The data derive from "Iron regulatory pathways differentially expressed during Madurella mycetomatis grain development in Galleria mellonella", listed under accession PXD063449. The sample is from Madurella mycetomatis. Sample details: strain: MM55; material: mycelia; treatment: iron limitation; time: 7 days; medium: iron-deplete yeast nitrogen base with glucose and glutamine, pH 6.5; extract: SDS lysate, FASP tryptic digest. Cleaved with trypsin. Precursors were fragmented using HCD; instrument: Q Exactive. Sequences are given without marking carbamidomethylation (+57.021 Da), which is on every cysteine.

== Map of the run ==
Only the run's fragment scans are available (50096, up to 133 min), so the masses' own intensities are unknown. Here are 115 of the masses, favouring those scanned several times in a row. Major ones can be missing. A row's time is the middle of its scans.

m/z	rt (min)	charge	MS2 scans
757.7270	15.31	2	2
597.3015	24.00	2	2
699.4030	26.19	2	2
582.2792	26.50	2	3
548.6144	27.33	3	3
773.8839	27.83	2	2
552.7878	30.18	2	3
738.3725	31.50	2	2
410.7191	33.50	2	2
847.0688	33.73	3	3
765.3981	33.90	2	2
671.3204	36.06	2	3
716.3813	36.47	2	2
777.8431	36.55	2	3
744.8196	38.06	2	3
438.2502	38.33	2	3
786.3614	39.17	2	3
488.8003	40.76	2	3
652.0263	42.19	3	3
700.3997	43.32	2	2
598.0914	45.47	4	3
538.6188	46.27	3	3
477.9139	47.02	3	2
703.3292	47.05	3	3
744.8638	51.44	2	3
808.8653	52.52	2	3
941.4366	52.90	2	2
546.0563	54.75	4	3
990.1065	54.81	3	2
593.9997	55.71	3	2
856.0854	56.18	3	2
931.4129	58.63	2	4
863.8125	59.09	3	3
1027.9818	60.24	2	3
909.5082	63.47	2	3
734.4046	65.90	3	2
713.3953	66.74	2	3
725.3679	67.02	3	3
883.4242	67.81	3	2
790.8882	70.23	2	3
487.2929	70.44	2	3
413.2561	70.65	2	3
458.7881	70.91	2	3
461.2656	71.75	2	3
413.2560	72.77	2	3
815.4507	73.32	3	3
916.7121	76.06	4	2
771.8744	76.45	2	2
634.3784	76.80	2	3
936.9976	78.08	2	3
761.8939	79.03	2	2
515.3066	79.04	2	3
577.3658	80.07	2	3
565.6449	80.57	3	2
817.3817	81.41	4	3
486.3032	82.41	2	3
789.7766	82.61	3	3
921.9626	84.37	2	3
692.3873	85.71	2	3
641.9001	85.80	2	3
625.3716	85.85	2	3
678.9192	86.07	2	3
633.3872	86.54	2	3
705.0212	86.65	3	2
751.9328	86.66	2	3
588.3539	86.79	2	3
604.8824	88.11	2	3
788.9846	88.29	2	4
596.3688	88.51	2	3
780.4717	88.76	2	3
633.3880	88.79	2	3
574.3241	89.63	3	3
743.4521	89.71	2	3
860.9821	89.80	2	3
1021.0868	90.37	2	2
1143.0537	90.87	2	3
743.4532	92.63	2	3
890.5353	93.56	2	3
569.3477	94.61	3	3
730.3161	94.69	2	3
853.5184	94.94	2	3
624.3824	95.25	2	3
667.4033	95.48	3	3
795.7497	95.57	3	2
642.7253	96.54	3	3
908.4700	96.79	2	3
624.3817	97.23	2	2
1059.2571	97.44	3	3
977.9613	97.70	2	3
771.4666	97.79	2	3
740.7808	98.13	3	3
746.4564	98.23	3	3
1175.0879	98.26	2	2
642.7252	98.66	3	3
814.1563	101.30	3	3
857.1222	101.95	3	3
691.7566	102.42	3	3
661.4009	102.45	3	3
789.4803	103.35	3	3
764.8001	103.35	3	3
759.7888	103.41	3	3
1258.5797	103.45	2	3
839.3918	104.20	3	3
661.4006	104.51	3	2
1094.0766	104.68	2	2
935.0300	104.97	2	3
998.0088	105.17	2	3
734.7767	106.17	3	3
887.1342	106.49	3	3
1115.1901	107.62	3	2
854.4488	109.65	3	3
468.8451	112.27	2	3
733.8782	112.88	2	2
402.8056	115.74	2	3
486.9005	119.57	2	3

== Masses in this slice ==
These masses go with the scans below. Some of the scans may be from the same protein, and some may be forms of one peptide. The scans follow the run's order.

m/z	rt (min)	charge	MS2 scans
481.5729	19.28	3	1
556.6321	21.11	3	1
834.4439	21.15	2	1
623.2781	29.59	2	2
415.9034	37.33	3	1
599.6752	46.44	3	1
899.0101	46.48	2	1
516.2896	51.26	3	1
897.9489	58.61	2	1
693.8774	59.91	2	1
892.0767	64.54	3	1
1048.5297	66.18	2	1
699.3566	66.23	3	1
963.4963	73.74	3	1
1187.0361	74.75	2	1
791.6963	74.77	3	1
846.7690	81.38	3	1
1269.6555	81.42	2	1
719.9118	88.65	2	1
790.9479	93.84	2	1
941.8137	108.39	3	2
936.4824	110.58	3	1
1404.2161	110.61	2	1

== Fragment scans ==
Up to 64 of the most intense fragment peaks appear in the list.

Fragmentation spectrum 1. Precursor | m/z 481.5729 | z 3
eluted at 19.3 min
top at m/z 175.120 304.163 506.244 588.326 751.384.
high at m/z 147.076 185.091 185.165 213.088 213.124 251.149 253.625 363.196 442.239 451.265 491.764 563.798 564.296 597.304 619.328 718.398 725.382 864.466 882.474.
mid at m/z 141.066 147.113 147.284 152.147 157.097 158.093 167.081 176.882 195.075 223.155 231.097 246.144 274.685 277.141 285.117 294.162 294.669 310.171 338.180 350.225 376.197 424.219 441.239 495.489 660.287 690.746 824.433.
Peak identities: {"175.120": "y1+", "338.180": "y2+", "451.265": "y3+", "588.326": "y4+", "294.669": "y4++", "725.382": "y5+", "363.196": "y5++", "441.239": "y7++", "491.764": "y8++", "158.093": "y1-NH3+", "231.097": "a2+"}
Assignment: EETTTGVHHLYR
Reliability: very strong
Source protein: Adenosylhomocysteinase (MMYC01_200897, A0A175WGQ4)

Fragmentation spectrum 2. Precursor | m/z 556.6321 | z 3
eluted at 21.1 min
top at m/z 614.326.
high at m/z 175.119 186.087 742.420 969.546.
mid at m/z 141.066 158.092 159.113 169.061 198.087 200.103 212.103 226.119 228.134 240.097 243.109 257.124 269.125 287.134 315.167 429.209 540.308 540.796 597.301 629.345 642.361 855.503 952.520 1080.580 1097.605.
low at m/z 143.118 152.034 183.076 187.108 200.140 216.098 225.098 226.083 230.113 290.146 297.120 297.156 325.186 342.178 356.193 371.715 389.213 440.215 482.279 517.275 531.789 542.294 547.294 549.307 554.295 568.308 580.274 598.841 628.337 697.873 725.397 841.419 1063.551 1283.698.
Peak identities: {"175.119": "y1+", "290.146": "y2+", "389.213": "y3+", "517.275": "y4+", "614.326": "y5+", "742.420": "y6+", "371.715": "y6++", "855.503": "y7+", "969.546": "y8+", "1097.605": "y9+", "549.307": "y9++", "598.841": "y10++", "1283.698": "y11+", "642.361": "y11++", "186.087": "b2+", "257.124": "b3+", "597.301": "y5-NH3+", "725.397": "y6-NH3+", "952.520": "y8-NH3+", "1080.580": "y9-NH3+", "540.796": "y9-NH3++", "697.873": "y12-NH3++", "169.061": "b2-NH3+", "240.097": "b3-NH3+", "158.092": "a2+", "159.113": "internal SV-CO", "187.108": "internal SV", "198.087": "internal QS-H2O", "200.103": "internal AQ", "200.140": "internal VQ-CO", "216.098": "internal QS", "226.119": "internal PQ", "228.134": "internal VQ", "243.109": "internal QN", "269.125": "internal AQS-H2O", "287.134": "internal AQS", "297.156": "internal QSV-H2O", "315.167": "internal QSV", "325.186": "internal PQV", "342.178": "internal VQN", "356.193": "internal QNI", "429.209": "internal SVQN", "440.215": "internal PQVD"}
Assignment: ANAQSVQNIKPQVDR
Reliability: very strong
Source protein: Adenosylhomocysteinase (MMYC01_200897, A0A175WGQ4)

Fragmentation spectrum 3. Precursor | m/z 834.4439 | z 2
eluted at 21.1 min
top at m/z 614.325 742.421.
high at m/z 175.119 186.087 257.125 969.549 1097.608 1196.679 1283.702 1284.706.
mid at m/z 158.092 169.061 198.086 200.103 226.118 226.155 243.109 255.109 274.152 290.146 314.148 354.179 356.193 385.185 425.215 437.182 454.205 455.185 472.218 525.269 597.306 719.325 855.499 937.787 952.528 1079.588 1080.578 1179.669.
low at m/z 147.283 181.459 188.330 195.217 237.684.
Same neutral mass as scan 2, at another charge and at about the same time. Recurring here: that scan's y1+, y2+, y5+, y6+, y7+, y8+, y9+ and y11+.
Peak identities: {"175.119": "y1+", "290.146": "y2+", "614.325": "y5+", "742.421": "y6+", "855.499": "y7+", "969.549": "y8+", "1097.608": "y9+", "1196.679": "y10+", "1283.702": "y11+", "186.087": "b2+", "257.125": "b3+", "385.185": "b4+", "472.218": "b5+", "597.306": "y5-NH3+", "952.528": "y8-NH3+", "1079.588": "y9-H2O+", "1080.578": "y9-NH3+", "169.061": "b2-NH3+", "454.205": "b5-H2O+", "455.185": "b5-NH3+", "158.092": "a2+", "200.103": "internal AQ", "226.118": "internal PQ", "226.155": "internal KP", "243.109": "internal QN", "314.148": "internal NAQ", "356.193": "internal QNI", "1284.706": "y11+ iso1"}
Assignment: ANAQSVQNIKPQVDR
Reliability: very strong
Source protein: Adenosylhomocysteinase (MMYC01_200897, A0A175WGQ4)

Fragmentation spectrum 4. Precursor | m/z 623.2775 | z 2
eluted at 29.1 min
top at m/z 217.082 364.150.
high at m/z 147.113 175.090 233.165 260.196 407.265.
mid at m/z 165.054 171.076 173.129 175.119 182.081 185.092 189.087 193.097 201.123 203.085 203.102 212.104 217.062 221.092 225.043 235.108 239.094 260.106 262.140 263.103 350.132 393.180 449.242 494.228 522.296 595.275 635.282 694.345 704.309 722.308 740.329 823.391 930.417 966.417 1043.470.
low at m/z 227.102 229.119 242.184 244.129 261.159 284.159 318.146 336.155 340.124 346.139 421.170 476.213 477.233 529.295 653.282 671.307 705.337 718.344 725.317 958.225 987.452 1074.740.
Peak identities: {"147.113": "y1+", "262.140": "y2+", "393.180": "y3+", "494.228": "y4+", "595.275": "y5+", "694.345": "y6+", "823.391": "y7+", "1043.470": "y9+", "203.085": "b2+", "260.106": "b3+", "244.129": "y2-H2O+", "476.213": "y4-H2O+", "175.090": "a2+", "350.132": "internal GYE", "421.170": "internal AGYE"}
Assignment: MAGYEVTTMDK
Reliability: very strong
Source protein: Adenosylhomocysteinase (MMYC01_200897, A0A175WGQ4)

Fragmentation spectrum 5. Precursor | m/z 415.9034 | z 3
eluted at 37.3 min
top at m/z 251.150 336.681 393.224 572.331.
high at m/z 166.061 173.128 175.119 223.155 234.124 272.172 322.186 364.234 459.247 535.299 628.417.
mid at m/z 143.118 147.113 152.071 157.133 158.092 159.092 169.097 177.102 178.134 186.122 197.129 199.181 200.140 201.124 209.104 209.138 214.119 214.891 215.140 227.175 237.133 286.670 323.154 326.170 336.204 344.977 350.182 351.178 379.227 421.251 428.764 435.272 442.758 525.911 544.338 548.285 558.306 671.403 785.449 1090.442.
Peak identities: {"251.150": "b2+", "364.234": "b3+", "435.272": "b4+", "572.331": "b5+", "286.670": "b5++", "671.403": "b6+", "336.204": "b6++", "785.449": "b7+", "393.224": "b7++", "442.758": "b8++", "215.140": "y2-H2O+", "209.138": "b4-H2O++", "223.155": "a2+", "544.338": "a5+", "322.186": "internal HLA", "351.178": "internal HVN", "459.247": "internal HLAH"}
Assignment: LHLAHVNVELT
Reliability: very strong
Source protein: Adenosylhomocysteinase (MMYC01_200897, A0A175WGQ4)

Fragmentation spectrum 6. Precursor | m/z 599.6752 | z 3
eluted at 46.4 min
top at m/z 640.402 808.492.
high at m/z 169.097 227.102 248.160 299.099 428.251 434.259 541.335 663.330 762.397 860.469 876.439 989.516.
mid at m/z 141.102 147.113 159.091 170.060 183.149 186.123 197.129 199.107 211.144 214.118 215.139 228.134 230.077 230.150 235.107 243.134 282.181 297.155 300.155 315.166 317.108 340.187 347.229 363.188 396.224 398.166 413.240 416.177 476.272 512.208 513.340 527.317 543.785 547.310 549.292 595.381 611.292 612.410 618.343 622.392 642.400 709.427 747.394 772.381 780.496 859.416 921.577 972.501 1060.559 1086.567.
Peak identities: {"147.113": "y1+", "248.160": "y2+", "347.229": "y3+", "434.259": "y4+", "549.292": "y5+", "663.330": "y6+", "762.397": "y7+", "876.439": "y8+", "989.516": "y9+", "1060.559": "y10+", "186.123": "b2+", "315.166": "b3+", "428.251": "b4+", "541.335": "b5+", "640.402": "b6+", "808.492": "b8+", "921.577": "b9+", "230.150": "y2-H2O+", "859.416": "y8-NH3+", "972.501": "y9-NH3+", "169.097": "b2-NH3+", "297.155": "b3-H2O+", "622.392": "b6-H2O+", "513.340": "a5+", "612.410": "a6+", "780.496": "a8+", "197.129": "internal VP", "214.118": "internal NV", "215.139": "internal EL-CO", "228.134": "internal IN", "230.077": "internal ND", "243.134": "internal EL", "282.181": "internal PAI", "299.099": "internal NDS-H2O", "300.155": "internal GEL", "317.108": "internal NDS", "396.224": "internal PAIN", "413.240": "internal GELL", "416.177": "internal VNDS"}
Assignment: KGELLVPAINVNDSVTK
Reliability: very strong
Source protein: Adenosylhomocysteinase (MMYC01_200897, A0A175WGQ4)

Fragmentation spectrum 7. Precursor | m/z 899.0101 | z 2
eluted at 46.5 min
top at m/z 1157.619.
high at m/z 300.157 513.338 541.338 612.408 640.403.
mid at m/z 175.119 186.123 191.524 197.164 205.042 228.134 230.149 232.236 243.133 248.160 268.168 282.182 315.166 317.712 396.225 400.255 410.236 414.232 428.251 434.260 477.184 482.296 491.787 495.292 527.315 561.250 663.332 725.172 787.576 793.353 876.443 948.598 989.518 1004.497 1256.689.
Same neutral mass as scan 6, in a different charge state and at about the same time. Recurring here: that scan's b4+, b5+, b6+, y2+, y4+, y6+, y8+ and y9+.
Peak identities: {"248.160": "y2+", "434.260": "y4+", "663.332": "y6+", "876.443": "y8+", "989.518": "y9+", "1157.619": "y11+", "1256.689": "y12+", "186.123": "b2+", "315.166": "b3+", "428.251": "b4+", "541.338": "b5+", "640.403": "b6+", "230.149": "y2-H2O+", "410.236": "b4-H2O+", "400.255": "a4+", "513.338": "a5+", "612.408": "a6+", "228.134": "internal IN", "243.133": "internal EL", "268.168": "internal VPA", "282.182": "internal PAI", "300.157": "internal GEL", "396.225": "internal PAIN", "495.292": "internal PAINV"}
Assignment: KGELLVPAINVNDSVTK
Reliability: very strong
Source protein: Adenosylhomocysteinase (MMYC01_200897, A0A175WGQ4)

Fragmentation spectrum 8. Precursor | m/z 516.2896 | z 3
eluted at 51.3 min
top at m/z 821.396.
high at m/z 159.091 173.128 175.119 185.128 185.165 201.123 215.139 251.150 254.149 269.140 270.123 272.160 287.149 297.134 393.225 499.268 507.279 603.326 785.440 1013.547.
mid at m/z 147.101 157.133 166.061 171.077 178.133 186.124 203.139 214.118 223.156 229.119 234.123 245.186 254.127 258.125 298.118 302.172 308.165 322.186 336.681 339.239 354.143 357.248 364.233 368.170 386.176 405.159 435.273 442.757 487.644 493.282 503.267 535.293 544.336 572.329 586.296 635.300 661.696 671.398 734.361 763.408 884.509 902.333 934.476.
Against scan 5, this peptide measures about 301.16 Da heavier. Shared peaks include scan 5's b2+, b3+, b4+, b5+, b6+, b7+, b7++ and b8++.
Peak identities: {"251.150": "b2+", "364.233": "b3+", "435.273": "b4+", "572.329": "b5+", "671.398": "b6+", "785.440": "b7+", "393.225": "b7++", "884.509": "b8+", "442.757": "b8++", "1013.547": "b9+", "507.279": "b9++", "215.139": "y2-H2O+", "302.172": "y3-H2O+", "223.156": "a2+", "544.336": "a5+", "322.186": "internal HLA"}
Assignment: LHLAHVNVELTSLT
Reliability: very strong
Source protein: Adenosylhomocysteinase (MMYC01_200897, A0A175WGQ4)

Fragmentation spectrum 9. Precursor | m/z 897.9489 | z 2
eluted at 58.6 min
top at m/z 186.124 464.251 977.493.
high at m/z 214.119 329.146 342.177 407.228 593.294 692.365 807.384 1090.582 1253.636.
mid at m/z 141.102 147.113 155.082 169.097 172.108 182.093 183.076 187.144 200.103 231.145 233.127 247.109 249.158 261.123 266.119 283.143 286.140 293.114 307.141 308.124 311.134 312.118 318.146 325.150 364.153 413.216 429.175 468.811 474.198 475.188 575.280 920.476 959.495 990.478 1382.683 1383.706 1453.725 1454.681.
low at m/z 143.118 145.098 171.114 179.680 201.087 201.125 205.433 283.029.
Peak identities: {"147.113": "y1+", "407.228": "y3+", "464.251": "y4+", "593.294": "y5+", "692.365": "y6+", "807.384": "y7+", "920.476": "y8+", "977.493": "y9+", "1090.582": "y10+", "1253.636": "y11+", "1382.683": "y12+", "1453.725": "y13+", "214.119": "b2+", "342.177": "b3+", "413.216": "b4+", "575.280": "y5-H2O+", "959.495": "y9-H2O+", "325.150": "b3-NH3+", "186.124": "a2+", "143.118": "internal LG-CO", "155.082": "internal GP", "171.114": "internal LG", "172.108": "internal QA-CO", "183.076": "internal AE-H2O", "200.103": "internal QA", "201.087": "internal AE", "233.127": "internal PY-CO", "261.123": "internal PY", "286.140": "internal GLD", "293.114": "internal EY", "311.134": "internal QAE-H2O", "318.146": "internal GPY", "329.146": "internal QAE", "364.153": "internal AEY"}
Assignment: NVQAEYLGLDVEGPYK
Reliability: very strong
Source protein: Adenosylhomocysteinase (MMYC01_200897, A0A175WGQ4)

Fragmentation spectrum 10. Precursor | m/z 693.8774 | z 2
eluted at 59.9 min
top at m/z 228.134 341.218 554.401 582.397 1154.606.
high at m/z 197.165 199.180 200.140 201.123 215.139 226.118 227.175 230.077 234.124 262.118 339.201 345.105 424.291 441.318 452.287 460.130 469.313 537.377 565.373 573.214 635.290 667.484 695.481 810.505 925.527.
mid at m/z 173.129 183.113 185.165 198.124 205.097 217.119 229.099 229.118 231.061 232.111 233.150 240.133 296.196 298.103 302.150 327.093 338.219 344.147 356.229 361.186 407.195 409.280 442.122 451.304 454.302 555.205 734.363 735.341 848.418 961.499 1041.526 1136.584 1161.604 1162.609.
Peak identities: {"233.150": "y2+", "356.229": "b3+", "469.313": "b4+", "582.397": "b5+", "695.481": "b6+", "810.505": "b7+", "925.527": "b8+", "1154.606": "b11+", "215.139": "y2-H2O+", "338.219": "b3-H2O+", "339.201": "b3-NH3+", "451.304": "b4-H2O+", "452.287": "b4-NH3+", "565.373": "b5-NH3+", "1136.584": "b11-H2O+", "441.318": "a4+", "554.401": "a5+", "667.484": "a6+", "230.077": "internal DGG", "341.218": "internal LNL", "344.147": "internal LDD", "345.105": "internal DDGG", "454.302": "internal LNLI"}
Assignment: KLNLILDDGGDLT
Reliability: very strong
Source protein: Adenosylhomocysteinase (MMYC01_200897, A0A175WGQ4)

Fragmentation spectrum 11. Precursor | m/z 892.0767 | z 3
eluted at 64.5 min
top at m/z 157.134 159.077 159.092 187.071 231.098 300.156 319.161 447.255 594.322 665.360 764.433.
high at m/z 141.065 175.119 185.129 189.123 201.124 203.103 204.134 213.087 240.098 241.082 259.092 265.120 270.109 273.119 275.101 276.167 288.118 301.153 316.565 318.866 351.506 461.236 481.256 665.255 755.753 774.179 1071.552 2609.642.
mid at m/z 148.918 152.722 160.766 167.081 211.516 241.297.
Peak identities: {"204.134": "y2+", "319.161": "y3+", "447.255": "y4+", "594.322": "y5+", "665.360": "y6+", "764.433": "y7+", "187.071": "b2+", "288.118": "b3+", "301.153": "y3-H2O+", "270.109": "b3-H2O+", "159.077": "a2+", "203.103": "internal ET-CO", "213.087": "internal ET-H2O", "231.098": "internal ET", "241.082": "internal EE-H2O", "259.092": "internal EE", "159.092": "immonium W"}
Assignment: GETEEEYNWCLEQQLVAFKDGK picked at isotope +1
Reliability: strong
Source protein: Adenosylhomocysteinase (MMYC01_200897, A0A175WGQ4)

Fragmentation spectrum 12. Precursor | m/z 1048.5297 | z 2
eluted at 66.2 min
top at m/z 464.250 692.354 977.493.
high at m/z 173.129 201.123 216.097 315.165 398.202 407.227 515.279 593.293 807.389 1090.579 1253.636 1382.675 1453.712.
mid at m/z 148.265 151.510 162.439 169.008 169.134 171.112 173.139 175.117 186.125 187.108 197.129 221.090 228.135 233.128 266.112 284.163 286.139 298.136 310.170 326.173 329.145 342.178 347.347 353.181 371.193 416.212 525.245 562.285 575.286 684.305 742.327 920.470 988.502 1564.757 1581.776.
Against scan 9, the neutral mass is about 301.16 Da heavier. The peaks in common include that scan's y6+, y7+, y8+, y9+, y10+, y11+, y12+ and y13+. Moved by the same mass: scan 9's b2+ to 515.279 (b5+ here).
Peak identities: {"407.227": "y3+", "464.250": "y4+", "593.293": "y5+", "692.354": "y6+", "807.389": "y7+", "920.470": "y8+", "977.493": "y9+", "1090.579": "y10+", "1253.636": "y11+", "1382.675": "y12+", "1453.712": "y13+", "1581.776": "y14+", "201.123": "b2+", "416.212": "b4+", "515.279": "b5+", "575.286": "y5-H2O+", "1564.757": "y14-NH3+", "284.163": "b3-H2O+", "398.202": "b4-H2O+", "173.129": "a2+", "171.112": "internal LG", "216.097": "internal TN", "228.135": "internal VQ", "286.139": "internal GLD", "315.165": "internal TNV", "329.145": "internal QAE", "342.178": "internal NVQ"}
Assignment: SLTNVQAEYLGLDVEGPYK
Reliability: very strong
Source protein: Adenosylhomocysteinase (MMYC01_200897, A0A175WGQ4)

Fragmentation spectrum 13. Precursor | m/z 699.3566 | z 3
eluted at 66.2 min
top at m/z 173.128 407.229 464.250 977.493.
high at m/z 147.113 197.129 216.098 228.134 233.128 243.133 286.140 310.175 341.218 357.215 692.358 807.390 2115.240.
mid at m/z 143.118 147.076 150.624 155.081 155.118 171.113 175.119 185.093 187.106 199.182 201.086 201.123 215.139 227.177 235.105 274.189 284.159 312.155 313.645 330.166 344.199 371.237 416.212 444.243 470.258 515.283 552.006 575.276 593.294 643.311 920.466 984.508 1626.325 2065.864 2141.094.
The same neutral mass as scan 12, in a different charge state and at about the same time. Shared peaks include scan 12's b5+, y3+, y4+, y5+, y6+, y7+, y8+ and y9+.
Peak identities: {"147.113": "y1+", "310.175": "y2+", "407.229": "y3+", "464.250": "y4+", "593.294": "y5+", "692.358": "y6+", "807.390": "y7+", "920.466": "y8+", "977.493": "y9+", "201.123": "b2+", "416.212": "b4+", "515.283": "b5+", "147.076": "y2-NH3++", "575.276": "y5-H2O+", "284.159": "b3-H2O+", "173.128": "a2+", "143.118": "internal LG-CO", "155.081": "internal GP", "171.113": "internal LG", "197.129": "internal LT-H2O", "201.086": "internal AE", "215.139": "internal LT", "216.098": "internal TN", "228.134": "internal VQ", "286.140": "internal GLD"}
Assignment: SLTNVQAEYLGLDVEGPYK
Reliability: very strong
Source protein: Adenosylhomocysteinase (MMYC01_200897, A0A175WGQ4)

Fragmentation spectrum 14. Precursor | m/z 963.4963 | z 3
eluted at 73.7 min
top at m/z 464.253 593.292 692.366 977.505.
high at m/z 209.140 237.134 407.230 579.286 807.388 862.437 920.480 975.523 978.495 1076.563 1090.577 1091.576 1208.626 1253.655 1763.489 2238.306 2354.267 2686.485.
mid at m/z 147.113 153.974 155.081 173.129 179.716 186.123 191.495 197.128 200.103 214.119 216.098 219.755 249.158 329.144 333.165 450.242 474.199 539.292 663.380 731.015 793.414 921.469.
Against scan 13, this peptide measures about 792.42 Da heavier. Recurring here: that scan's y1+, y3+, y4+, y5+, y7+, y8+ and y9+. Moved by the same mass: that scan's b4+ to 1208.626 (b11+ here).
Peak identities: {"147.113": "y1+", "407.230": "y3+", "464.253": "y4+", "593.292": "y5+", "807.388": "y7+", "920.480": "y8+", "977.505": "y9+", "1090.577": "y10+", "1253.655": "y11+", "237.134": "b2+", "450.242": "b4+", "579.286": "b5+", "692.366": "b6+", "793.414": "b7+", "1208.626": "b11+", "333.165": "b3-H2O+", "862.437": "b8-H2O+", "975.523": "b9-H2O+", "1076.563": "b10-H2O+", "539.292": "b10-NH3++", "209.140": "a2+", "155.081": "internal GP", "186.123": "internal VN-CO", "200.103": "internal QA", "214.119": "internal VN", "216.098": "internal TN", "329.144": "internal QAE", "1091.576": "y10+ iso1"}
Assignment: HVNVELTSLTNVQAEYLGLDVEGPYK
Reliability: very strong
Source protein: Adenosylhomocysteinase (MMYC01_200897, A0A175WGQ4)

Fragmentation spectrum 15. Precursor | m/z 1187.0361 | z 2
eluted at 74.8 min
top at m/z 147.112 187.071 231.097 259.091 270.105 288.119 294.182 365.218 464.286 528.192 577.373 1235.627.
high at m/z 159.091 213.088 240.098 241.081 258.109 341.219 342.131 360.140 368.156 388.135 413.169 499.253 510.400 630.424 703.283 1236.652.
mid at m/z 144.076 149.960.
Peak identities: {"147.112": "y1+", "294.182": "y2+", "365.218": "y3+", "464.286": "y4+", "577.373": "y5+", "187.071": "b2+", "288.119": "b3+", "270.105": "b3-H2O+", "528.192": "b5-H2O+", "213.088": "internal ET-H2O", "231.097": "internal ET", "240.098": "internal EQ-H2O", "241.081": "internal EE-H2O", "258.109": "internal EQ", "259.091": "internal EE", "341.219": "internal QLV", "342.131": "internal ETE-H2O", "360.140": "internal ETE", "388.135": "internal EEE", "499.253": "internal LEQQ", "159.091": "immonium W"}
Assignment: GETEEEYNWCLEQQLVAFK
Reliability: strong
Source protein: Adenosylhomocysteinase (MMYC01_200897, A0A175WGQ4)

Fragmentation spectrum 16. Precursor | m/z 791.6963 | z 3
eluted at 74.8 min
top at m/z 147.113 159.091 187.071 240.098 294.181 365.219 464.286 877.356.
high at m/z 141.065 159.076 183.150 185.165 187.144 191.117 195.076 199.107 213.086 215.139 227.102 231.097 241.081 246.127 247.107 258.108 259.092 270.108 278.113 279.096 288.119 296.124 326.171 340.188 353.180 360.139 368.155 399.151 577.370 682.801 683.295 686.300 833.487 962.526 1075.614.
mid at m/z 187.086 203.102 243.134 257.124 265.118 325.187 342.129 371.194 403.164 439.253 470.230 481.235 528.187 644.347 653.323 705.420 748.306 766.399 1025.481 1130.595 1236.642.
The same neutral mass as scan 15, in a different charge state and at about the same time. The peaks in common include scan 15's b2+, b3+, y1+, y2+, y3+, y4+ and y5+.
Peak identities: {"147.113": "y1+", "294.181": "y2+", "365.219": "y3+", "464.286": "y4+", "577.370": "y5+", "833.487": "y7+", "962.526": "y8+", "1075.614": "y9+", "187.071": "b2+", "288.119": "b3+", "270.108": "b3-H2O+", "399.151": "b4-H2O+", "528.187": "b5-H2O+", "159.076": "a2+", "342.129": "internal ETE-H2O", "353.180": "internal LEQ-H2O", "360.139": "internal ETE", "371.194": "internal LEQ", "403.164": "internal CLE", "159.091": "immonium W"}
Assignment: GETEEEYNWCLEQQLVAFK
Reliability: very strong
Source protein: Adenosylhomocysteinase (MMYC01_200897, A0A175WGQ4)

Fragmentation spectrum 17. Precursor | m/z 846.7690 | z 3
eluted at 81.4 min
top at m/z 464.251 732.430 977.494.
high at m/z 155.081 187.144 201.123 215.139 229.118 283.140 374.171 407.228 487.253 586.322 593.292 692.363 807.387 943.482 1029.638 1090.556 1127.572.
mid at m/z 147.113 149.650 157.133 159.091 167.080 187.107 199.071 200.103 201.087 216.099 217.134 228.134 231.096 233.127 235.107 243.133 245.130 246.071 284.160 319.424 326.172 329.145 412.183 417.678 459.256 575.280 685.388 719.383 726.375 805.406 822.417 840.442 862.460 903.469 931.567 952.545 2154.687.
Against scan 14, this peptide measures about 350.18 Da lighter. The peaks in common include that scan's y1+, y3+, y4+, y5+, y7+ and y9+.
Peak identities: {"147.113": "y1+", "407.228": "y3+", "464.251": "y4+", "593.292": "y5+", "692.363": "y6+", "807.387": "y7+", "977.494": "y9+", "229.118": "b2+", "575.280": "y5-H2O+", "840.442": "b8-H2O+", "201.123": "a2+", "329.145": "internal QAE"}
Assignment: VELTSLTNVQAEYLGLDVEGPYK
Reliability: strong
Source protein: Adenosylhomocysteinase (MMYC01_200897, A0A175WGQ4)

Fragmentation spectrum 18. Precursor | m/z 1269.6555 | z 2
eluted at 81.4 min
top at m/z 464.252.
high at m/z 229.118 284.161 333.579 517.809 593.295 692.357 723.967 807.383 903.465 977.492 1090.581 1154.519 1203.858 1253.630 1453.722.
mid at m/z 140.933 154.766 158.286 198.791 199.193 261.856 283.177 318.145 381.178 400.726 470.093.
Same neutral mass as scan 17, in a different charge state and at about the same time. The peaks in common include that scan's b2+, y4+, y5+, y6+, y7+ and y9+.
Peak identities: {"464.252": "y4+", "593.295": "y5+", "692.357": "y6+", "807.383": "y7+", "977.492": "y9+", "1090.581": "y10+", "1253.630": "y11+", "1453.722": "y13+", "229.118": "b2+", "318.145": "internal GPY"}
Assignment: VELTSLTNVQAEYLGLDVEGPYK
Reliability: strong
Source protein: Adenosylhomocysteinase (MMYC01_200897, A0A175WGQ4)

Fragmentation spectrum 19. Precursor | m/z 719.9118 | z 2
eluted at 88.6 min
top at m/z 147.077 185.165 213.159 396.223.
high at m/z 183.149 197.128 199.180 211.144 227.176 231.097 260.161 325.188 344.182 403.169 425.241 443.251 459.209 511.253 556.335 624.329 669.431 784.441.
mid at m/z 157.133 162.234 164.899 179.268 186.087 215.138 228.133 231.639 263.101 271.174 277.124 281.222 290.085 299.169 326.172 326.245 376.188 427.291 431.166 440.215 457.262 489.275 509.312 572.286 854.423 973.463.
Peak identities: {"147.077": "y1+", "260.161": "y2+", "213.159": "b2+", "326.245": "b3+", "427.291": "b4+", "556.335": "b5+", "784.441": "b7+", "185.165": "a2+", "299.169": "internal INA", "325.188": "internal PIN", "326.172": "internal IDP", "344.182": "internal ITE", "396.223": "internal PINA", "440.215": "internal DPIN", "459.209": "internal TEID", "509.312": "internal PINAL"}
Assignment: VLITEIDPINALQ
Reliability: very strong
Source protein: Adenosylhomocysteinase (MMYC01_200897, A0A175WGQ4)

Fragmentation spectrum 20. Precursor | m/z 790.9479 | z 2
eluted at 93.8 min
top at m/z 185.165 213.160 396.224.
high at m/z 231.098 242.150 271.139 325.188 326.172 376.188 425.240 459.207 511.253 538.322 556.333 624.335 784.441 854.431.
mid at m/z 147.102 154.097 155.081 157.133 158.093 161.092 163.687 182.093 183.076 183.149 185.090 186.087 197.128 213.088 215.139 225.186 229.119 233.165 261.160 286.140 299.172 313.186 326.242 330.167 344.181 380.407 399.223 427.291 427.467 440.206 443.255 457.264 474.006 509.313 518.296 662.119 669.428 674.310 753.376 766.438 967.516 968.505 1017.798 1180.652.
Relative to scan 19, the neutral mass is about 142.07 Da heavier. The peaks in common include that scan's b2+, b3+, b4+, b5+ and b7+.
Peak identities: {"161.092": "y2+", "213.160": "b2+", "326.242": "b3+", "427.291": "b4+", "556.333": "b5+", "784.441": "b7+", "271.139": "y3-H2O+", "538.322": "b5-H2O+", "766.438": "b7-H2O+", "185.165": "a2+", "299.172": "internal INA", "313.186": "internal ALQ", "325.188": "internal PIN", "326.172": "internal IDP", "344.181": "internal ITE", "396.224": "internal PINA", "457.264": "internal LITE", "459.207": "internal TEID"}
Assignment: VLITEIDPINALQAA
Reliability: very strong
Source protein: Adenosylhomocysteinase (MMYC01_200897, A0A175WGQ4)

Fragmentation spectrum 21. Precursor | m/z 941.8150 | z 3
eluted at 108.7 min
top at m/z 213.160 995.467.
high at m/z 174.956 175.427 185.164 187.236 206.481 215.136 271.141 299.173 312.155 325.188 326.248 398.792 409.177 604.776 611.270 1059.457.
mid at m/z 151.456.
Peak identities: {"409.177": "y3+", "611.270": "y5+", "1059.457": "y9+", "213.160": "b2+", "326.248": "b3+", "995.467": "y9-CH4SO+", "185.164": "a2+", "271.141": "internal QAA", "299.173": "internal INA", "325.188": "internal PIN"}
Assignment: VLITEIDPINALQAAMAGYEVTTM[Oxidation]DK
Reliability: weak
Source protein: Adenosylhomocysteinase (MMYC01_200897, A0A175WGQ4), if the peptide is right

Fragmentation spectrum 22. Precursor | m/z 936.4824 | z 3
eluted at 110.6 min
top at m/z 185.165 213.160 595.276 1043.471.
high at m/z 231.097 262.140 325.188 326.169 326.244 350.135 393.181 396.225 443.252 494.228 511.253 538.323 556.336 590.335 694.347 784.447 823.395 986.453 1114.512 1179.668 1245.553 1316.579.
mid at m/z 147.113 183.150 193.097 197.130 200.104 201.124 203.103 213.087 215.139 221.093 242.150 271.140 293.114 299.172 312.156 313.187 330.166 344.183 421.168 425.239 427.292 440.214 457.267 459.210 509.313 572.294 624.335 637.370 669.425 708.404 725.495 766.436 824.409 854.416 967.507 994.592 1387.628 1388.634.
Compared with scan 20, this peptide measures about 1226.54 Da heavier. Recurring here: scan 20's b2+, b3+, b4+, b5+ and b7+. Moved by the same mass: scan 20's y2+ to 1387.628 (y13+ here).
Peak identities: {"147.113": "y1+", "262.140": "y2+", "393.181": "y3+", "494.228": "y4+", "595.276": "y5+", "694.347": "y6+", "823.395": "y7+", "986.453": "y8+", "1043.471": "y9+", "1114.512": "y10+", "1245.553": "y11+", "1316.579": "y12+", "1387.628": "y13+", "213.160": "b2+", "326.244": "b3+", "427.292": "b4+", "556.336": "b5+", "669.425": "b6+", "784.447": "b7+", "994.592": "b9+", "1179.668": "b11+", "538.323": "b5-H2O+", "766.436": "b7-H2O+", "185.165": "a2+", "193.097": "internal GY-CO", "197.130": "internal IT-H2O", "200.104": "internal QA", "201.124": "internal VT", "203.103": "internal TT", "213.087": "internal DP", "215.139": "internal IT", "221.093": "internal GY", "231.097": "internal TE", "242.150": "internal LQ", "271.140": "internal QAA", "293.114": "internal YE", "299.172": "internal INA", "312.156": "internal EVT-H2O", "313.187": "internal ALQ", "325.188": "internal PIN", "326.169": "internal IDP", "330.166": "internal EVT", "344.183": "internal ITE", "350.135": "internal GYE", "396.225": "internal PINA", "440.214": "internal DPIN", "457.267": "internal LITE", "459.210": "internal TEID", "509.313": "internal PINAL", "637.370": "internal PINALQ", "1388.634": "y13+ iso1"}
Assignment: VLITEIDPINALQAAMAGYEVTTMDK
Reliability: very strong
Source protein: Adenosylhomocysteinase (MMYC01_200897, A0A175WGQ4)

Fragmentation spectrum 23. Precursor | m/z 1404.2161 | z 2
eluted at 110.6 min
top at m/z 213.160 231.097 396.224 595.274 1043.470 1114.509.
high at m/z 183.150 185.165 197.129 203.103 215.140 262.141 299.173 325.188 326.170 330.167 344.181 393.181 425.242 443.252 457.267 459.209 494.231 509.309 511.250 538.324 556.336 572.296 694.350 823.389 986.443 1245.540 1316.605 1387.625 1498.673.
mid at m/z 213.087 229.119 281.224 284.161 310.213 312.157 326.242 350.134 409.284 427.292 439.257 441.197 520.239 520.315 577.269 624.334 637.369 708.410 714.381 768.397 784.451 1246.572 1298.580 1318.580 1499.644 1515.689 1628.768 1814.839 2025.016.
Same neutral mass as scan 22, in a different charge state and at about the same time. Shared peaks include that scan's y6+, y7+, y8+, y9+, y10+, y11+, y12+ and y13+.
Peak identities: {"262.141": "y2+", "393.181": "y3+", "494.231": "y4+", "595.274": "y5+", "694.350": "y6+", "823.389": "y7+", "986.443": "y8+", "1043.470": "y9+", "1114.509": "y10+", "1245.540": "y11+", "1316.605": "y12+", "1387.625": "y13+", "1515.689": "y14+", "1628.768": "y15+", "213.160": "b2+", "326.242": "b3+", "427.292": "b4+", "556.336": "b5+", "784.451": "b7+", "577.269": "y5-H2O+", "1298.580": "y12-H2O+", "1498.673": "y14-NH3+", "409.284": "b4-H2O+", "538.324": "b5-H2O+", "185.165": "a2+", "197.129": "internal IT-H2O", "203.103": "internal TT", "213.087": "internal DP", "215.140": "internal IT", "229.119": "internal ID", "231.097": "internal TE", "299.173": "internal INA", "312.157": "internal EVT-H2O", "325.188": "internal PIN", "326.170": "internal IDP", "330.167": "internal EVT", "344.181": "internal ITE", "350.134": "internal GYE", "396.224": "internal PINA", "439.257": "internal IDPI", "457.267": "internal LITE", "459.209": "internal TEID", "509.309": "internal PINAL", "637.369": "internal PINALQ"}
Assignment: VLITEIDPINALQAAMAGYEVTTMDK
Reliability: very strong
Source protein: Adenosylhomocysteinase (MMYC01_200897, A0A175WGQ4)

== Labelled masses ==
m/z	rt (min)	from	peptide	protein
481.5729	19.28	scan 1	EETTTGVHHLYR	Adenosylhomocysteinase (A0A175WGQ4)
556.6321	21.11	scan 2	ANAQSVQNIKPQVDR	Adenosylhomocysteinase (A0A175WGQ4)
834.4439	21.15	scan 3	ANAQSVQNIKPQVDR	Adenosylhomocysteinase (A0A175WGQ4)
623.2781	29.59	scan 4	MAGYEVTTMDK	Adenosylhomocysteinase (A0A175WGQ4)
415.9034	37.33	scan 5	LHLAHVNVELT	Adenosylhomocysteinase (A0A175WGQ4)
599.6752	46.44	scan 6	KGELLVPAINVNDSVTK	Adenosylhomocysteinase (A0A175WGQ4)
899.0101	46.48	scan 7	KGELLVPAINVNDSVTK	Adenosylhomocysteinase (A0A175WGQ4)
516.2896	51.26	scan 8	LHLAHVNVELTSLT	Adenosylhomocysteinase (A0A175WGQ4)
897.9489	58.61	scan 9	NVQAEYLGLDVEGPYK	Adenosylhomocysteinase (A0A175WGQ4)
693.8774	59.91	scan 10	KLNLILDDGGDLT	Adenosylhomocysteinase (A0A175WGQ4)
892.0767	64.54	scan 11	GETEEEYNWCLEQQLVAFKDGK picked at isotope +1	Adenosylhomocysteinase (A0A175WGQ4)
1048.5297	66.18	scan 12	SLTNVQAEYLGLDVEGPYK	Adenosylhomocysteinase (A0A175WGQ4)
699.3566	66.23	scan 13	SLTNVQAEYLGLDVEGPYK	Adenosylhomocysteinase (A0A175WGQ4)
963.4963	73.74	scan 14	HVNVELTSLTNVQAEYLGLDVEGPYK	Adenosylhomocysteinase (A0A175WGQ4)
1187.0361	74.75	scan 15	GETEEEYNWCLEQQLVAFK	Adenosylhomocysteinase (A0A175WGQ4)
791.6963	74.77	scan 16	GETEEEYNWCLEQQLVAFK	Adenosylhomocysteinase (A0A175WGQ4)
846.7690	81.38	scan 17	VELTSLTNVQAEYLGLDVEGPYK	Adenosylhomocysteinase (A0A175WGQ4)
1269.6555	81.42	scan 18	VELTSLTNVQAEYLGLDVEGPYK	Adenosylhomocysteinase (A0A175WGQ4)
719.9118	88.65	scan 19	VLITEIDPINALQ	Adenosylhomocysteinase (A0A175WGQ4)
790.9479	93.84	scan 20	VLITEIDPINALQAA	Adenosylhomocysteinase (A0A175WGQ4)
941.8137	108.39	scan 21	VLITEIDPINALQAAMAGYEVTTM[Oxidation]DK (uncertain)	Adenosylhomocysteinase (A0A175WGQ4), if the peptide is right
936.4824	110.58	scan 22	VLITEIDPINALQAAMAGYEVTTMDK	Adenosylhomocysteinase (A0A175WGQ4)
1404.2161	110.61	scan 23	VLITEIDPINALQAAMAGYEVTTMDK	Adenosylhomocysteinase (A0A175WGQ4)

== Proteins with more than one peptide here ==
- Scans 1, 2, 3, 4, 5, 6, 7, 8, 9, 10, 11, 12, 13, 14, 15, 16, 17, 18, 19, 20, 22 and 23: 16 peptides of Adenosylhomocysteinase (MMYC01_200897, A0A175WGQ4). These scans cover residues 105-139, 158-169, 173-189, 242-267, 316-330 and 414-443 of its 449 residues. Scan 21 may belong here too.